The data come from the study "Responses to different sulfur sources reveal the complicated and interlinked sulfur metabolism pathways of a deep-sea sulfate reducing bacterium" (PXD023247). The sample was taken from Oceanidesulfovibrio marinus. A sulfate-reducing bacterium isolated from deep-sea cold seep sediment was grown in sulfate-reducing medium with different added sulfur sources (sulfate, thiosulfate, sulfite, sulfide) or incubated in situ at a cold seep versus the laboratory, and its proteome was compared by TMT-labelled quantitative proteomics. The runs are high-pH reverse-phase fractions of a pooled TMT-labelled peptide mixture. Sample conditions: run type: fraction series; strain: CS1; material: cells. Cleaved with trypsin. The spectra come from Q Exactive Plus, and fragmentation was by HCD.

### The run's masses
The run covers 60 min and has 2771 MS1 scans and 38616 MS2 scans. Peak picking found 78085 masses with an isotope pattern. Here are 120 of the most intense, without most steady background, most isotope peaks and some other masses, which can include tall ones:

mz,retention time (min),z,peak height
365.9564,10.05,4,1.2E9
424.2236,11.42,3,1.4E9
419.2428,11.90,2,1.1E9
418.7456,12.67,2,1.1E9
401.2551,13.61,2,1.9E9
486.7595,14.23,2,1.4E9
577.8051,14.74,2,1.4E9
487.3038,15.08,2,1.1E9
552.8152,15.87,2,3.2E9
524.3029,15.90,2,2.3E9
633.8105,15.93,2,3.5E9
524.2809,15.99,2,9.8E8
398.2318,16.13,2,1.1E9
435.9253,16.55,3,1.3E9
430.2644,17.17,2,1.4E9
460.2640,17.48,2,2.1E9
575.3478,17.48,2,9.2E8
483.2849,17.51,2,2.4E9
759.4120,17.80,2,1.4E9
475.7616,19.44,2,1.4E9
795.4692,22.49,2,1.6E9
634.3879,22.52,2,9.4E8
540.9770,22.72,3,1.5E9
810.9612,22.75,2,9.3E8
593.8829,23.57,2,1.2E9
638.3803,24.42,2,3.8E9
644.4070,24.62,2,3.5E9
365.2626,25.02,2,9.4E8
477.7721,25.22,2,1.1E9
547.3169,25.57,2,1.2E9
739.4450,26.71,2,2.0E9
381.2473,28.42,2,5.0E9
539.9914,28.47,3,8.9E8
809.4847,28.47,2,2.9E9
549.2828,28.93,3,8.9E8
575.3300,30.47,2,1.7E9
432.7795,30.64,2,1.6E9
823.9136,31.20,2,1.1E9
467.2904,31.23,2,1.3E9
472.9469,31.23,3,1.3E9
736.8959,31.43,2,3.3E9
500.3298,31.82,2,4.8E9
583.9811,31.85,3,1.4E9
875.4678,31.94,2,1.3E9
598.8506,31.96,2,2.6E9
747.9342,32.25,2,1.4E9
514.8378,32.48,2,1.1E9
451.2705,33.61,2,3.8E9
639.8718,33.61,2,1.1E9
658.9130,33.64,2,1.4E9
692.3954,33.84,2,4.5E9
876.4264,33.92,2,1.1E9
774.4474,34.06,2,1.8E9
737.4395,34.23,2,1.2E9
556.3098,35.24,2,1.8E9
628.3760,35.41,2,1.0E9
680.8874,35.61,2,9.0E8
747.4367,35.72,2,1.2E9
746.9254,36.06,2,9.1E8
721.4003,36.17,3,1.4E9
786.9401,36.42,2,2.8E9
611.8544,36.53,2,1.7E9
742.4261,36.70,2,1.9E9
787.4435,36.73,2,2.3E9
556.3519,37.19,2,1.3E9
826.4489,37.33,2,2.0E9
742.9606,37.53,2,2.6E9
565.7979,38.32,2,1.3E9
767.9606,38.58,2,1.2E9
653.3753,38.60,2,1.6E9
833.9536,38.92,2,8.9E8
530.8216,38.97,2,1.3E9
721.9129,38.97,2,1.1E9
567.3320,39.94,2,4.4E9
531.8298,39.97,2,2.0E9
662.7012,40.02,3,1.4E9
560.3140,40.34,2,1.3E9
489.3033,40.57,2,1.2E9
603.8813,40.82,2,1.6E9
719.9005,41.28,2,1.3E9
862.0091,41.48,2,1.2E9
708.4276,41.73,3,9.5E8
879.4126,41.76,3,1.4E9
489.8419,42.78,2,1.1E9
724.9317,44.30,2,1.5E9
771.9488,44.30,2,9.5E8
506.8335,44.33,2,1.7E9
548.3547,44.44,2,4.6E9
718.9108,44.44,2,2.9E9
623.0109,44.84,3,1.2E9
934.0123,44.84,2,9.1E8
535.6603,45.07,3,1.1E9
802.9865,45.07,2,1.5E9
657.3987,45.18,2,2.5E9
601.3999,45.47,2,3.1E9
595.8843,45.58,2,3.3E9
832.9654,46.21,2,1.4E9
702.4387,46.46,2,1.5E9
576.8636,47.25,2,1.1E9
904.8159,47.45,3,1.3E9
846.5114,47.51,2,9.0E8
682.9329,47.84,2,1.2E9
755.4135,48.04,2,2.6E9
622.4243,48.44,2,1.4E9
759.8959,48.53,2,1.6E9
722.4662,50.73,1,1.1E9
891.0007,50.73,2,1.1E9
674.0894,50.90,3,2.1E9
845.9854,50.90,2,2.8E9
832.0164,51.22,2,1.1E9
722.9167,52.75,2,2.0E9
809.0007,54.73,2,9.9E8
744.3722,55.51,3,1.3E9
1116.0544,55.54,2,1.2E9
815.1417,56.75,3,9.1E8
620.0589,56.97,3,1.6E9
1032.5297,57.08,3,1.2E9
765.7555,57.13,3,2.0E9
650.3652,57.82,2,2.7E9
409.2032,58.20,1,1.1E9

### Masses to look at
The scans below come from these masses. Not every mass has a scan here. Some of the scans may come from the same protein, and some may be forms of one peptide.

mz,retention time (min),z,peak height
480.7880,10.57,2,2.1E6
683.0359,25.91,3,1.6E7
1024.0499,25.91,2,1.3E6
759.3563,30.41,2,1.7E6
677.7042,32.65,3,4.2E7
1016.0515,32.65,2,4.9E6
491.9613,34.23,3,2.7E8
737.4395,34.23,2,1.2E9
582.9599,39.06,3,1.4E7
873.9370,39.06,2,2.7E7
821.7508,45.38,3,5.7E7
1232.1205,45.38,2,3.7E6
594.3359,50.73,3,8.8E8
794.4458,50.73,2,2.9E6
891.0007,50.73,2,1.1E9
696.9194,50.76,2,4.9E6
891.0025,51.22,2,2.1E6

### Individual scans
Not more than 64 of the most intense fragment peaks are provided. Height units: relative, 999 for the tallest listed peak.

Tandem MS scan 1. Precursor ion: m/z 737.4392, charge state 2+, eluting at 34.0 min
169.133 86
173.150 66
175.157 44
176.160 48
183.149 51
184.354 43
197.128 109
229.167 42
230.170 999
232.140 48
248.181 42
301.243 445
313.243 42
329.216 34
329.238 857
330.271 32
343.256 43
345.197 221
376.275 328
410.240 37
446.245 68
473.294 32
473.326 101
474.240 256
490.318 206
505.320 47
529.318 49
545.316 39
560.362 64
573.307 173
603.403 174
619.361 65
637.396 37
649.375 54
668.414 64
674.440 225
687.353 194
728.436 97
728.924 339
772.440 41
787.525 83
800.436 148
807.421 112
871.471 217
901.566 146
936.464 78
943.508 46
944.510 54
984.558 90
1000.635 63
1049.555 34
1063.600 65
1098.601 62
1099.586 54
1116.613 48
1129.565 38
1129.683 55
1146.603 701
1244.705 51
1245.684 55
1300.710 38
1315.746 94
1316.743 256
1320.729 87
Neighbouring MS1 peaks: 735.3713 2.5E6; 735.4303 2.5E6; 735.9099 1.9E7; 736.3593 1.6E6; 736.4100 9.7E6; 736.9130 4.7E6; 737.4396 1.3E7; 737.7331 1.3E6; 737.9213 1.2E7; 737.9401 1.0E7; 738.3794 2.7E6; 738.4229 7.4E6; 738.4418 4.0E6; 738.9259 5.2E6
Explained peaks:
376.28: y1 +K[+229.1629]
490.32: y2 +N
603.40: y3 +L
674.44: y4 +A
787.53: y5 +L
901.57: y6 +N
1000.64: y7 +V
1129.68: y8 +E
345.20: b1 +[+229.1629]-D
474.24: b2 +E
573.31: b3 +V
687.35: b4 +N
800.44: b5 +L
871.47: b6 +A
984.56: b7 +L
1098.60: b8 +N
473.29: y2-NH3
446.25: a2
545.32: a3
772.44: a5
728.44: precursor-H2O++
728.92: precursor-NH3++
230.17: whole tag
Possible sequences:
  [+229.1629]-DEVNLALNK[+229.1629]	99%
Looks chimeric with: [+229.1629]-VPLEGMNEK[+229.1629] (2+), giving y2 505.32, y3 619.36, b4 668.41, y5 807.42, y6 936.46, y7 1049.56, y8 1146.60

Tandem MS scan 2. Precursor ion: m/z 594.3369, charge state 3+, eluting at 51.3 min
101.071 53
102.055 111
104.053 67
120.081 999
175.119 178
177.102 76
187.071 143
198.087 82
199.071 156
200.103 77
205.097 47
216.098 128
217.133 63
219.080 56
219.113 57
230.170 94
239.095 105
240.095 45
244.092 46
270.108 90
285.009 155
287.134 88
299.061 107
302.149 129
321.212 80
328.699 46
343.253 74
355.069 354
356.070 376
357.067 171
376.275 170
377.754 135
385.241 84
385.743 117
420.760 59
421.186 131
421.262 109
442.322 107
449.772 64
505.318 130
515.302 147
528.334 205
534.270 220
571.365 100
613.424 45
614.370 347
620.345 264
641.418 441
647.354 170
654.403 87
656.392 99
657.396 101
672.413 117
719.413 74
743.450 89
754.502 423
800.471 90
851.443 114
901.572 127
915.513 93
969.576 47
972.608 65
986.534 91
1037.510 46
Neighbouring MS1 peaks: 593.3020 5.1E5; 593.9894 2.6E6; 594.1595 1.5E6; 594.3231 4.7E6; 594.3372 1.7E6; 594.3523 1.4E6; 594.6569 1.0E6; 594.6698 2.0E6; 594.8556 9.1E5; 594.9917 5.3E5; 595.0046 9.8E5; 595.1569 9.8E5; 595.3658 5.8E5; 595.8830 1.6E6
Explained peaks:
376.28: y1 +K[+229.1629]
505.32: y2 +E
620.35: y3 +D
719.41: y4 +V
515.30: b3 +[+229.1629]-DAV
614.37: b4 +V
915.51: b7 +PFG
302.15: int(PFG)
102.06: immonium E
120.08: immonium F
230.17: whole tag
Possible sequences:
  [+229.1629]-DAVVPFGFVDEK[+229.1629]	99%
Looks chimeric with: [+229.1629]-IVETAGEGFLLMDR (3+), giving y1 175.12, y3 421.19, b2 442.32, y4 534.27, b3 571.37, y5 647.35, b4 672.41, b5 743.45, b6 800.47, y7 851.44, b8 986.53, y9 1037.51

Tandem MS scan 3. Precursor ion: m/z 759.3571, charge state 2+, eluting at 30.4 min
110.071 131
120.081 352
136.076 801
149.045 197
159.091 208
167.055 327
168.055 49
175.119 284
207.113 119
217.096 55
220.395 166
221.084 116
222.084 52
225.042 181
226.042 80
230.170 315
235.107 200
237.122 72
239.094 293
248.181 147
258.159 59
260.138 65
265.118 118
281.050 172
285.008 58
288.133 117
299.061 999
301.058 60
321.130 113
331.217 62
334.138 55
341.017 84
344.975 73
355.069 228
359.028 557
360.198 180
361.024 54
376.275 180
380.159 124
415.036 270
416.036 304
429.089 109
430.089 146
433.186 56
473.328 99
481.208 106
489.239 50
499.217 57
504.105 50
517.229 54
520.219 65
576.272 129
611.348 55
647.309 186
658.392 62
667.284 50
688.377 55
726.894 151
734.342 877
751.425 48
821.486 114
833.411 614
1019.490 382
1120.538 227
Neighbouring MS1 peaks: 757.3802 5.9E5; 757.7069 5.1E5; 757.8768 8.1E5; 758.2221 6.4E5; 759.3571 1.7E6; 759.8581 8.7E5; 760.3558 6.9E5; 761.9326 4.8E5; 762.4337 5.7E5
Explained peaks:
175.12: y1 +R
360.20: y3 +GQ
489.24: y4 +E
576.27: y5 +S
647.31: y6 +A
734.34: y7 +S
833.41: y8 +V
1019.49: y9 +W
1120.54: y10 +T
235.11: b2 +FS
499.22: b4 +YT
217.10: b2-H2O
380.16: b3-H2O
481.21: b4-H2O
667.28: b5-H2O
207.11: a2
237.12: int(YT-CO)
260.14: int(TW-CO)
265.12: int(YT)
288.13: int(TW)
120.08: immonium F
136.08: immonium Y
159.09: immonium W
Possible sequences:
  FSYTWVSASEGQR	99%

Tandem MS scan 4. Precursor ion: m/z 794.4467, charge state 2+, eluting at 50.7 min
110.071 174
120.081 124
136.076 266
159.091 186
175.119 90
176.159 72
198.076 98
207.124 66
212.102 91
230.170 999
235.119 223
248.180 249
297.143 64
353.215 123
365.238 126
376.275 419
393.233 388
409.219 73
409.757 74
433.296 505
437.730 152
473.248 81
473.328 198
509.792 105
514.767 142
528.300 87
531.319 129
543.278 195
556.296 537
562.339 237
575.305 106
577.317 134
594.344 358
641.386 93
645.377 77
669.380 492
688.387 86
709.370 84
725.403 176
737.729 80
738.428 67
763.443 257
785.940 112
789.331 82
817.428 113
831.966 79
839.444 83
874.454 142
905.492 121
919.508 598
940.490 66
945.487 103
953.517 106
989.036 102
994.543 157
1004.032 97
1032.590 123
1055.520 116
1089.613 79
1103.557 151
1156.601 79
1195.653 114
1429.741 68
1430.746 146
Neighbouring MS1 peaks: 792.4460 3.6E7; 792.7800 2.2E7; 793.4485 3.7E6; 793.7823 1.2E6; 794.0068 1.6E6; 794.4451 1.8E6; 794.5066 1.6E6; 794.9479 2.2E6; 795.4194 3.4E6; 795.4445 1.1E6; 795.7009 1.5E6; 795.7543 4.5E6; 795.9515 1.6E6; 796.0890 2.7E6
Explained peaks:
376.28: y1 +K[+229.1629]
594.34: y2 +W[+31.9898]
709.37: y3 +D
919.51: y5 +PL
1032.59: y6 +L
1195.65: y7 +Y
393.23: b1 +[+229.1629]-Y
556.30: b2 +Y
669.38: b3 +L
994.54: b6 +PLD
577.32: y2-NH3
365.24: a1
528.30: a2
641.39: a3
136.08: immonium Y
159.09: immonium W
230.17: whole tag
Possible sequences:
  [+229.1629]-YYLPLDW[+31.9898]K[+229.1629]	90%

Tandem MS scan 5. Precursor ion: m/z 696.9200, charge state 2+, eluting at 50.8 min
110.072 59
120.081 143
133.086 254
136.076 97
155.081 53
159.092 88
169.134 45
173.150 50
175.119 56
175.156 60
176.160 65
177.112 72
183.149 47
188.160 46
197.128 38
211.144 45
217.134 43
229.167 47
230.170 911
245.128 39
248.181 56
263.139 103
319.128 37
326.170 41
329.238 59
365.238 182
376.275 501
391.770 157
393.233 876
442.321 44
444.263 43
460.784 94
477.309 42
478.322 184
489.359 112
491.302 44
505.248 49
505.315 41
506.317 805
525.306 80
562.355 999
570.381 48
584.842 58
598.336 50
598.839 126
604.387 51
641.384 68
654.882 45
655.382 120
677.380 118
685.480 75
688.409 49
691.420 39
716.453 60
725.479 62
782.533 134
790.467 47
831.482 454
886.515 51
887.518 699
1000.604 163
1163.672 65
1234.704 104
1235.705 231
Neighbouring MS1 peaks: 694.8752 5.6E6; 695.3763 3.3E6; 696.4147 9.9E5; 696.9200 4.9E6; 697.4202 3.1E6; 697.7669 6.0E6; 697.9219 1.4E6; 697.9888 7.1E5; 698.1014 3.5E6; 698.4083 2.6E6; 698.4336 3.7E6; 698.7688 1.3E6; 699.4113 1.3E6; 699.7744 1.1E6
Against scan 4, the neutral mass is about 195.05 Da lighter. The two peak together, so the shorter may have broken off the longer in the ion source. Shared peaks include scan 4's b1 and y1. Shifted by that mass: scan 4's y7 to 1000.60 (y6 here).
Explained peaks:
376.28: y1 +K[+229.1629]
562.36: y2 +W
677.38: y3 +D
790.47: y4 +L
887.52: y5 +P
444.26: y5++
1000.60: y6 +L
393.23: b1 +[+229.1629]-Y
506.32: b2 +L
716.45: b4 +PL
831.48: b5 +D
365.24: a1
478.32: a2
688.41: precursor-NH3++
183.15: int(LP-CO)
211.14: int(LP)
326.17: int(PLD)
136.08: immonium Y
159.09: immonium W
230.17: whole tag
Possible sequences:
  [+229.1629]-YLPLDWK[+229.1629]	99%

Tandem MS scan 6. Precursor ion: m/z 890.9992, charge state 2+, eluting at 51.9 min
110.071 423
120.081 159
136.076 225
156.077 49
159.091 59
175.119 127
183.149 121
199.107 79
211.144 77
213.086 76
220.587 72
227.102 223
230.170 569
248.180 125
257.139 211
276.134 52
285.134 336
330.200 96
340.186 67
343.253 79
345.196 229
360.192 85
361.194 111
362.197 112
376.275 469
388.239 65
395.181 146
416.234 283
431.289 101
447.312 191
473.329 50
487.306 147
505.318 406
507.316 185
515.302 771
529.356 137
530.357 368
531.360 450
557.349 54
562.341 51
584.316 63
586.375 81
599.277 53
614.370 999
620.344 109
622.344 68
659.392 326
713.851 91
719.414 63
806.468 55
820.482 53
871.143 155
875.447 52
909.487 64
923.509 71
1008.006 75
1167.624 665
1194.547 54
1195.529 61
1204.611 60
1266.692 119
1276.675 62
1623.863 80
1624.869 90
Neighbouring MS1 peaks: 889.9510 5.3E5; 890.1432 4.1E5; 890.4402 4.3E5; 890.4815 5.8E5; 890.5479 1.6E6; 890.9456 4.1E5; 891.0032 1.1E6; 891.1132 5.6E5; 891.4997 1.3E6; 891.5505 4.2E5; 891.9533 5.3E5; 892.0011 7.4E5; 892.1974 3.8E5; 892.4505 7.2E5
Same neutral mass as scan 2, at another charge. The peaks in common include scan 2's b3, b4, y1, y2, y3 and y4.
Explained peaks:
376.28: y1 +K[+229.1629]
505.32: y2 +E
620.34: y3 +D
719.41: y4 +V
923.51: y6 +GF
1167.62: y8 +PF
584.32: y8++
1266.69: y9 +V
345.20: b1 +[+229.1629]-D
416.23: b2 +A
515.30: b3 +V
614.37: b4 +V
1276.68: b10
388.24: a2
487.31: a3
586.38: a4
120.08: immonium F
230.17: whole tag
Possible sequences:
  [+229.1629]-DAVVPFGFVDEK[+229.1629]	99%

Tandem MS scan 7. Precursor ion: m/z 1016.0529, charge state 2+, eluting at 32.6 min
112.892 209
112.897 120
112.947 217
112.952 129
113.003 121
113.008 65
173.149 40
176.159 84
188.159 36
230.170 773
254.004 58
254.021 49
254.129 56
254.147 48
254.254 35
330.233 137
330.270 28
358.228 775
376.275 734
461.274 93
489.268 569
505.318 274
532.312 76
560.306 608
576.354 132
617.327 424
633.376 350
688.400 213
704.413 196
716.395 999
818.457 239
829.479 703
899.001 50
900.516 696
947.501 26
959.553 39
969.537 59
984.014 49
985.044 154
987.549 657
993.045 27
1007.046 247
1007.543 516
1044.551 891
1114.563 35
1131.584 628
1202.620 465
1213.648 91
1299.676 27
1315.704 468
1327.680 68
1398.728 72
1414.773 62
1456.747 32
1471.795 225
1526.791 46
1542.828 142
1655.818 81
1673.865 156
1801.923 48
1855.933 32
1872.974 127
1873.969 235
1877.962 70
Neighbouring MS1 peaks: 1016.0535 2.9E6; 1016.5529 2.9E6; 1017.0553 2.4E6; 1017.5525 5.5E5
Explained peaks:
376.28: y1 +K[+229.1629]
505.32: y2 +E
576.35: y3 +A
633.38: y4 +G
704.41: y5 +A
818.46: y6 +N
947.50: y7 +E
1044.55: y8 +P
1131.58: y9 +S
1202.62: y10 +A
1315.70: y11 +L
1414.77: y12 +V
1471.80: y13 +G
1542.83: y14 +A
1673.87: y15 +M
358.23: b1 +[+229.1629]-Q
489.27: b2 +M
560.31: b3 +A
617.33: b4 +G
716.40: b5 +V
829.48: b6 +L
900.52: b7 +A
987.55: b8 +S
1213.65: b10 +PE
1327.68: b11 +N
1398.73: b12 +A
1526.79: b14 +GA
1655.82: b15 +E
1114.56: y9-NH3
969.54: b8-H2O
330.23: a1
461.27: a2
532.31: a3
688.40: a5
959.55: a8
1007.05: precursor-H2O++
1007.54: precursor-NH3++
230.17: whole tag
Possible sequences:
  [+229.1629]-QMAGVLASPENAGAEK[+229.1629]	99%

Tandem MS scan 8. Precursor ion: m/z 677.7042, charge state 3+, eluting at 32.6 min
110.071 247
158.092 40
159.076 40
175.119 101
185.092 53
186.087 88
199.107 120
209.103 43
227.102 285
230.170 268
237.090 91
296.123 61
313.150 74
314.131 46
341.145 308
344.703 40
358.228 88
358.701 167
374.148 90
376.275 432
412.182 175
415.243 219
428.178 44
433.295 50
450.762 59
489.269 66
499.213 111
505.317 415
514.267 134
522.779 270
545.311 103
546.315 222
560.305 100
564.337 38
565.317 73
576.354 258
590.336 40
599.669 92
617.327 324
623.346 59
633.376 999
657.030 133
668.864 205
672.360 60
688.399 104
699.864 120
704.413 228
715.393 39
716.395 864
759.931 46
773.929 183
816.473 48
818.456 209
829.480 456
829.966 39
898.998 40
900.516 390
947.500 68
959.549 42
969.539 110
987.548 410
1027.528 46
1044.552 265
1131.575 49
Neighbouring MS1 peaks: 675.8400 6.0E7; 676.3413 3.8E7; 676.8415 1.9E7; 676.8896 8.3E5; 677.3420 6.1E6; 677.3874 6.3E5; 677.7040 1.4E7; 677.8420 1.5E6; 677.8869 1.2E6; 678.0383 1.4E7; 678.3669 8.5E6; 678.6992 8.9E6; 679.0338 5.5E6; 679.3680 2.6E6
The same neutral mass as scan 7, in a different charge state and at about the same time. The peaks in common include scan 7's y2, y3, y4, y5, y6, y7, y8 and y9.
Explained peaks:
376.28: y1 +K[+229.1629]
505.32: y2 +E
576.35: y3 +A
633.38: y4 +G
704.41: y5 +A
818.46: y6 +N
947.50: y7 +E
1044.55: y8 +P
522.78: y8++
1131.58: y9 +S
358.23: b1 +[+229.1629]-Q
489.27: b2 +M
560.31: b3 +A
617.33: b4 +G
716.40: b5 +V
829.48: b6 +L
900.52: b7 +A
987.55: b8 +S
1027.53: y8-NH3
514.27: y8-NH3++
969.54: b8-H2O
688.40: a5
959.55: a8
158.09: int(NA-CO)
159.08: int(AS)
185.09: int(SP)
186.09: int(NA)
199.11: int(PE-CO)
227.10: int(PE)
296.12: int(SPE-H2O)
314.13: int(SPE)
341.15: int(PEN)
412.18: int(PENA)
428.18: int(SPEN)
230.17: whole tag
Possible sequences:
  [+229.1629]-QMAGVLASPENAGAEK[+229.1629]	99%

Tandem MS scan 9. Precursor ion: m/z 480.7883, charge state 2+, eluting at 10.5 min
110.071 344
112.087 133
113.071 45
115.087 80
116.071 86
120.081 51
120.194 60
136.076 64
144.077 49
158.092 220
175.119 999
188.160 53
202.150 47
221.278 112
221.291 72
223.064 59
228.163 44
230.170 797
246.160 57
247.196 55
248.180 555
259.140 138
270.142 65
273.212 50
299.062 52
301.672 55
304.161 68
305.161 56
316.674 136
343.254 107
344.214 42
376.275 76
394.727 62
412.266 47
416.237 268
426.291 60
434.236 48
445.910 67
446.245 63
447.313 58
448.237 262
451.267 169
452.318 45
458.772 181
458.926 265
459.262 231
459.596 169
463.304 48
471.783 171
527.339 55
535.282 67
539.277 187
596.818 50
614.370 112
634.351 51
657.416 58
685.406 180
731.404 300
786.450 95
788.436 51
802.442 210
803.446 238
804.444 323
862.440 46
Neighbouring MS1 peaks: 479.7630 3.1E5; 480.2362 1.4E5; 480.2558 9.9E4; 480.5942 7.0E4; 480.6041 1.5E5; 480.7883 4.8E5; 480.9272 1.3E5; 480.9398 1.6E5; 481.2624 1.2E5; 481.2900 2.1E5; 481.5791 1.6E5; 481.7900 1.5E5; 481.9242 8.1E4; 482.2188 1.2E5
Explained peaks:
175.12: y1 +R
434.24: y4 +SAT
535.28: y5 +T
634.35: y6 +V
426.29: b2 +[+229.1629]-PV
527.34: b3 +T
614.37: b4 +S
685.41: b5 +A
786.45: b6 +T
158.09: y1-NH3
259.14: y2-NH3
657.42: a5
471.78: precursor-H2O++
112.09: immonium R-NH3
230.17: whole tag
Possible sequences:
  [+229.1629]-PVTSATR	99%

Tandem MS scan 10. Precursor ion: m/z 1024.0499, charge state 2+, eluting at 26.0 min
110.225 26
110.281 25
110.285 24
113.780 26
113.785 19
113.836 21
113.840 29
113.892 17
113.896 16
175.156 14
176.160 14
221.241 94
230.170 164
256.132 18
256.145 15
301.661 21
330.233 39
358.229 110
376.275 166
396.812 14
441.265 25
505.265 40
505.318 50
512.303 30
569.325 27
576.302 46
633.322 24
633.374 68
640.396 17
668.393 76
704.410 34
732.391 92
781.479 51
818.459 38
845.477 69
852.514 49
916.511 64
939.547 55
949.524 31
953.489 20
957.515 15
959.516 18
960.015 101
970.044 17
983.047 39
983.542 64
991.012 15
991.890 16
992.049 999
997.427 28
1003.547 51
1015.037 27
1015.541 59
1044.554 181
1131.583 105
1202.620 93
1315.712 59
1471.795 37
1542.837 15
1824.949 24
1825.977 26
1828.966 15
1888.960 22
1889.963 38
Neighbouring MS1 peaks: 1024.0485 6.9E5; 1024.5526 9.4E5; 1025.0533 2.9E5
Relative to scan 7, the neutral mass is about 15.99 Da heavier. The peaks in common include scan 7's y5, y6, y8, y9, y10, y11, y13 and y14. Shifted by that mass: that scan's b2 to 505.27, b3 to 576.30, b4 to 633.32, b5 to 732.39, b6 to 845.48.
Explained peaks:
376.28: y1 +K[+229.1629]
505.32: y2 +E
633.37: y4 +GA
704.41: y5 +A
818.46: y6 +N
1044.55: y8 +PE
1131.58: y9 +S
1202.62: y10 +A
1315.71: y11 +L
1471.80: y13 +GV
1542.84: y14 +A
358.23: b1 +[+229.1629]-Q
505.27: b2 +M[+15.9949]
576.30: b3 +A
633.32: b4 +G
732.39: b5 +V
845.48: b6 +L
916.51: b7 +A
1003.55: b8 +S
441.27: b2-CH4SO
512.30: b3-CH4SO
569.33: b4-CH4SO
668.39: b5-CH4SO
781.48: b6-CH4SO
852.51: b7-CH4SO
939.55: b8-CH4SO
330.23: a1
992.05: precursor-CH4SO++
1015.04: precursor-H2O++
1015.54: precursor-NH3++
256.13: int(ASP)
230.17: whole tag
Possible sequences:
  [+229.1629]-QM[+15.9949]AGVLASPENAGAEK[+229.1629]	99%

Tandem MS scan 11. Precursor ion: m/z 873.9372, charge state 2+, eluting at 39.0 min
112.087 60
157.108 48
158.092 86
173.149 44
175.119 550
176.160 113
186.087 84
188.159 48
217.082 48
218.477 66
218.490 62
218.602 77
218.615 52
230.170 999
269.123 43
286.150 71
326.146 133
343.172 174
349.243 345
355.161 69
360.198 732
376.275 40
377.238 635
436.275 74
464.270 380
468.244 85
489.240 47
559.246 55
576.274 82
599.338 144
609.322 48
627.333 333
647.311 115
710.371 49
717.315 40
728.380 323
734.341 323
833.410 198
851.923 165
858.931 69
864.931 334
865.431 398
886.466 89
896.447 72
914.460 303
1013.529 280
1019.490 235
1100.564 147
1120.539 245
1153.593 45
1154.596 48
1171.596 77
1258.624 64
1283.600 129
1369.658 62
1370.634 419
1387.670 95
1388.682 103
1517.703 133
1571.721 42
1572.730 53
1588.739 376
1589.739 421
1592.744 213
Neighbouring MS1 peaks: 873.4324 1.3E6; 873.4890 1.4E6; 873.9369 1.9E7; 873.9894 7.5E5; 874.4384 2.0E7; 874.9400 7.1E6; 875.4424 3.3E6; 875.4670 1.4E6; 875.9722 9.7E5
Compared with scan 3, the neutral mass is about 229.16 Da heavier. The peaks in common include that scan's y3, y4, y5, y6, y7, y8, y9 and y10. Moved by the same mass: scan 3's b2 to 464.27, b4 to 728.38.
Explained peaks:
175.12: y1 +R
360.20: y3 +GQ
489.24: y4 +E
576.27: y5 +S
647.31: y6 +A
734.34: y7 +S
833.41: y8 +V
1019.49: y9 +W
1120.54: y10 +T
1283.60: y11 +Y
1370.63: y12 +S
377.24: b1 +[+229.1629]-F
464.27: b2 +S
627.33: b3 +Y
728.38: b4 +T
914.46: b5 +W
1013.53: b6 +V
1100.56: b7 +S
1171.60: b8 +A
1258.62: b9 +S
1387.67: b10 +E
157.11: y1-H2O
158.09: y1-NH3
286.15: y2-NH3
343.17: y3-NH3
559.25: y5-NH3
717.32: y7-NH3
609.32: b3-H2O
710.37: b4-H2O
896.45: b5-H2O
1153.59: b8-H2O
1369.66: b10-H2O
349.24: a1
436.28: a2
599.34: a3
886.47: a5
864.93: precursor-H2O++
186.09: int(GQ)
217.08: int(SE)
112.09: immonium R-NH3
230.17: whole tag
865.43: precursor-H2O++ iso1
1154.60: b8-H2O iso1
1388.68: b10 iso1
Possible sequences:
  [+229.1629]-FSYTWVSASEGQR	99%

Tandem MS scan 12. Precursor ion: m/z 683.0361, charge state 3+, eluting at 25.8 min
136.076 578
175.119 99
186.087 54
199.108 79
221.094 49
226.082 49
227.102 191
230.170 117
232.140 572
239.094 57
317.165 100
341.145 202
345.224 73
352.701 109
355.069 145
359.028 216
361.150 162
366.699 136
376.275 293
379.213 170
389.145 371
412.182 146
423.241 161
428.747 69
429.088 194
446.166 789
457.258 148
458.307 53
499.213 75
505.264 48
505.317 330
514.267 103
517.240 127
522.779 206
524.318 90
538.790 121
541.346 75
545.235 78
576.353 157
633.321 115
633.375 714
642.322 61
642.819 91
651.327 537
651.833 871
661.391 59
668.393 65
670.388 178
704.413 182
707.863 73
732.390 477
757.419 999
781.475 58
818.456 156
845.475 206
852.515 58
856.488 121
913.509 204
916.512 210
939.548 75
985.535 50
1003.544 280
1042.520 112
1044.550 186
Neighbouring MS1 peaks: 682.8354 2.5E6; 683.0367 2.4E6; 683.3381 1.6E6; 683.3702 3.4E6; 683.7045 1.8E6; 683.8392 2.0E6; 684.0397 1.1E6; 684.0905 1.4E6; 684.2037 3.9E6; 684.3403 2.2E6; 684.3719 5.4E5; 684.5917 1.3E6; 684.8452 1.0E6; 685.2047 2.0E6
Same neutral mass as scan 10, in a different charge state and at about the same time. The peaks in common include that scan's b7, b8, y1, y2, y4, y5, y6 and y8.
Explained peaks:
376.28: y1 +K[+229.1629]
505.32: y2 +E
576.35: y3 +A
633.38: y4 +G
704.41: y5 +A
818.46: y6 +N
1044.55: y8 +PE
522.78: y8++
505.26: b2 +[+229.1629]-QM[+15.9949]
633.32: b4 +AG
732.39: b5 +V
845.48: b6 +L
916.51: b7 +A
1003.54: b8 +S
514.27: y8-NH3++
668.39: b5-CH4SO
781.48: b6-CH4SO
852.52: b7-CH4SO
939.55: b8-CH4SO
985.54: b8-H2O
341.15: int(PEN)
412.18: int(PENA)
230.17: whole tag
Possible sequences:
  [+229.1629]-QM[+15.9949]AGVLASPENAGAEK[+229.1629]	99%

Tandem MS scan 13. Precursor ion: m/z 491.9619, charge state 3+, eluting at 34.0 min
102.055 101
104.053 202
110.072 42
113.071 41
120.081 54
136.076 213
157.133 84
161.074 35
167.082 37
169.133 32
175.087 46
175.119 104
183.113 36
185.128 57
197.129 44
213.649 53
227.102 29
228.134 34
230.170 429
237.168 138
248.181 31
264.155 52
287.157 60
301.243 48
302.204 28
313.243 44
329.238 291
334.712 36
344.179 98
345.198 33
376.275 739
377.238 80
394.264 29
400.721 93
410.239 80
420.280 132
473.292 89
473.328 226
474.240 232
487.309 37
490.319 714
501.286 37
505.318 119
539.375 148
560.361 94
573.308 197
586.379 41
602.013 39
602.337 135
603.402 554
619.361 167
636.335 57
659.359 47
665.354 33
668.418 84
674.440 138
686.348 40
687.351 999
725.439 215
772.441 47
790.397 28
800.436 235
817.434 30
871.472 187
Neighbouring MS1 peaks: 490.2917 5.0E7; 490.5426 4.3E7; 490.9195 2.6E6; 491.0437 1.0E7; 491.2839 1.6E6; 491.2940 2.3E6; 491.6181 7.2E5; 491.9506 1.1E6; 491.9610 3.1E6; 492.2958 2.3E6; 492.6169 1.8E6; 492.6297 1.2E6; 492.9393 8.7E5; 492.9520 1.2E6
Same neutral mass as scan 1, in a different charge state and at about the same time. Shared peaks include scan 1's b3, b4, b5, b6, y1, y2, y3 and y4.
Explained peaks:
376.28: y1 +K[+229.1629]
490.32: y2 +N
603.40: y3 +L
302.20: y3++
674.44: y4 +A
394.26: y5++ +L
345.20: b1 +[+229.1629]-D
474.24: b2 +E
573.31: b3 +V
687.35: b4 +N
800.44: b5 +L
871.47: b6 +A
473.29: y2-NH3
586.38: y3-NH3
659.36: a4
772.44: a5
157.13: int(LA-CO)
185.13: int(LA)
228.13: int(NL)
102.06: immonium E
230.17: whole tag
Possible sequences:
  [+229.1629]-DEVNLALNK[+229.1629]	99%
Looks chimeric with: [+229.1629]-VPLEGMNEK[+229.1629] (3+), giving y2 505.32, b3 539.38, y3 619.36, b4 668.42, b5 725.44

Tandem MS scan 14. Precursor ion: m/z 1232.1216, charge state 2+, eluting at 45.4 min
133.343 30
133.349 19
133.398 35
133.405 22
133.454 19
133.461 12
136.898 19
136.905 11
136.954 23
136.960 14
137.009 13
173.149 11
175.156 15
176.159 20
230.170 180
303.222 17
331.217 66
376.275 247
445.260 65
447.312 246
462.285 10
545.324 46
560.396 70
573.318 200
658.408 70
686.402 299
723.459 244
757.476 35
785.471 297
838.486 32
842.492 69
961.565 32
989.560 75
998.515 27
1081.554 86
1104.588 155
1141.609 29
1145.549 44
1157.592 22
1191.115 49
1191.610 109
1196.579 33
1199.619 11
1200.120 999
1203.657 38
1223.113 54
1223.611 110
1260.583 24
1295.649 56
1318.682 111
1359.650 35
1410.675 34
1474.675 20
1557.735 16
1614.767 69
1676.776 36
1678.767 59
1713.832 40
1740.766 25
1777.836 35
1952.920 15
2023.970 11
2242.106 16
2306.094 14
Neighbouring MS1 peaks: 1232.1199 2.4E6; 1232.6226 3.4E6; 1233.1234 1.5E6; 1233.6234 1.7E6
Explained peaks:
376.28: y1 +K[+229.1629]
447.31: y2 +A
560.40: y3 +I
723.46: y4 +Y
838.49: y5 +D
998.52: y6 +C[+57.0215]
1145.55: y7 +M[+15.9949]
1260.58: y8 +D
1359.65: y9 +V
1474.68: y10 +D
1678.77: y12 +GF
1777.84: y13 +V
331.22: b1 +[+229.1629]-T
445.26: b2 +N
573.32: b3 +Q
686.40: b4 +I
785.47: b5 +V
842.49: b6 +G
989.56: b7 +F
1104.59: b8 +D
1203.66: b9 +V
1318.68: b10 +D
1740.77: b13 +M[+15.9949]C[+57.0215]D
1081.55: y7-CH4SO
1196.58: y8-CH4SO
1295.65: y9-CH4SO
1410.68: y10-CH4SO
1557.74: y11-CH4SO
1614.77: y12-CH4SO
1713.83: y13-CH4SO
1676.78: b13-CH4SO
1952.92: b15-CH4SO
2023.97: b16-CH4SO
303.22: a1
545.32: a3
658.41: a4
757.48: a5
961.57: a7
1200.12: precursor-CH4SO++
1223.11: precursor-H2O++
1223.61: precursor-NH3++
230.17: whole tag
Possible sequences:
  [+229.1629]-TNQIVGFDVDM[+15.9949]C[+57.0215]DYIAK[+229.1629]	99%

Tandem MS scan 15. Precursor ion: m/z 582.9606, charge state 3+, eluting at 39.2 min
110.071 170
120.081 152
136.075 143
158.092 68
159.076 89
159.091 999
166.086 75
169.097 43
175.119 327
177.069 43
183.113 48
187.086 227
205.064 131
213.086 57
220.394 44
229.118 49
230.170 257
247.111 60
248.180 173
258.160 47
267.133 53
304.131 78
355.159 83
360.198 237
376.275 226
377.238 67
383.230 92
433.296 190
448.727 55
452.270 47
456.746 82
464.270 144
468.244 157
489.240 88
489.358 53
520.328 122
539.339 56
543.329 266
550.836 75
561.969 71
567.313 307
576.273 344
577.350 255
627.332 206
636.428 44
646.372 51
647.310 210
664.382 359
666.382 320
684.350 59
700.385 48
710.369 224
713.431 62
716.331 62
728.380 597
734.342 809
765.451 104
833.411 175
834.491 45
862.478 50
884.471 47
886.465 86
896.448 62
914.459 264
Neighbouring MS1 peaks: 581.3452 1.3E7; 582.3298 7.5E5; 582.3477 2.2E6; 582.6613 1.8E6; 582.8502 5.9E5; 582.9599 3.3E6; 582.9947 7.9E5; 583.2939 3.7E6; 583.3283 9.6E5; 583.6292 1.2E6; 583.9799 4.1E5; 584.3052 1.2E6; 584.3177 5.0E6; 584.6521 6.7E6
Same neutral mass as scan 11, in a different charge state and at about the same time. The peaks in common include that scan's b5, y1, y3, y4, y5, y6, y7 and y8.
Explained peaks:
175.12: y1 +R
360.20: y3 +GQ
489.24: y4 +E
576.27: y5 +S
647.31: y6 +A
734.34: y7 +S
833.41: y8 +V
377.24: b1 +[+229.1629]-F
464.27: b2 +S
627.33: b3 +Y
728.38: b4 +T
914.46: b5 +W
158.09: y1-NH3
716.33: y7-H2O
710.37: b4-H2O
896.45: b5-H2O
700.39: a4
886.47: a5
159.08: int(SA)
120.08: immonium F
136.08: immonium Y
159.09: immonium W
230.17: whole tag
Possible sequences:
  [+229.1629]-FSYTWVSASEGQR	99%

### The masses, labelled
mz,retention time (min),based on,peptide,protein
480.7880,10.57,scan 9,[+229.1629]-PVTSATR,Amino acid ABC transporter substrate-binding protein (A0A6P1ZHA6)
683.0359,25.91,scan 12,[+229.1629]-QM[+15.9949]AGVLASPENAGAEK[+229.1629],Hydrogenase iron-sulfur subunit (A0A6P1ZBX7)
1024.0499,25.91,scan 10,[+229.1629]-QM[+15.9949]AGVLASPENAGAEK[+229.1629],Hydrogenase iron-sulfur subunit (A0A6P1ZBX7)
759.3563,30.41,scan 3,FSYTWVSASEGQR,Hydrogenase iron-sulfur subunit (A0A6P1ZBX7)
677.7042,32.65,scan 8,[+229.1629]-QMAGVLASPENAGAEK[+229.1629],Hydrogenase iron-sulfur subunit (A0A6P1ZBX7)
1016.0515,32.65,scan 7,[+229.1629]-QMAGVLASPENAGAEK[+229.1629],Hydrogenase iron-sulfur subunit (A0A6P1ZBX7)
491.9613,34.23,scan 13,[+229.1629]-DEVNLALNK[+229.1629],Amino acid ABC transporter substrate-binding protein (A0A6P1ZHA6)
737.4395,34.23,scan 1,[+229.1629]-DEVNLALNK[+229.1629],Amino acid ABC transporter substrate-binding protein (A0A6P1ZHA6)
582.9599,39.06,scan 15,[+229.1629]-FSYTWVSASEGQR,Hydrogenase iron-sulfur subunit (A0A6P1ZBX7)
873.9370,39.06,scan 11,[+229.1629]-FSYTWVSASEGQR,Hydrogenase iron-sulfur subunit (A0A6P1ZBX7)
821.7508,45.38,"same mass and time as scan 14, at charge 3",[+229.1629]-TNQIVGFDVDM[+15.9949]C[+57.0215]DYIAK[+229.1629],Amino acid ABC transporter substrate-binding protein (A0A6P1ZHA6)
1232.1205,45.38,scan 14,[+229.1629]-TNQIVGFDVDM[+15.9949]C[+57.0215]DYIAK[+229.1629],Amino acid ABC transporter substrate-binding protein (A0A6P1ZHA6)
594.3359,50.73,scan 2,[+229.1629]-DAVVPFGFVDEK[+229.1629],Amino acid ABC transporter substrate-binding protein (A0A6P1ZHA6)
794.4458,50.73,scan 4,[+229.1629]-YYLPLDW[+31.9898]K[+229.1629],Amino acid ABC transporter substrate-binding protein (A0A6P1ZHA6)
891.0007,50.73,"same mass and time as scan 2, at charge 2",[+229.1629]-DAVVPFGFVDEK[+229.1629],Amino acid ABC transporter substrate-binding protein (A0A6P1ZHA6)
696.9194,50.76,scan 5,[+229.1629]-YLPLDWK[+229.1629],Amino acid ABC transporter substrate-binding protein (A0A6P1ZHA6)
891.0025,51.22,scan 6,[+229.1629]-DAVVPFGFVDEK[+229.1629],Amino acid ABC transporter substrate-binding protein (A0A6P1ZHA6)

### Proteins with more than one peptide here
- Scans 1, 2, 4, 5, 6, 9, 13 and 14: 6 peptides of Amino acid ABC transporter substrate-binding protein (DQK91_12575, A0A6P1ZHA6). These scans cover residues 42-70, 80-86, 231-239 and 260-267 of its 272 residues.
- Scans 3, 7, 8, 10, 11, 12 and 15: 2 peptides of Hydrogenase iron-sulfur subunit (DQK91_21725, A0A6P1ZBX7). These scans cover residues 105-117 and 148-163 of its 171 residues.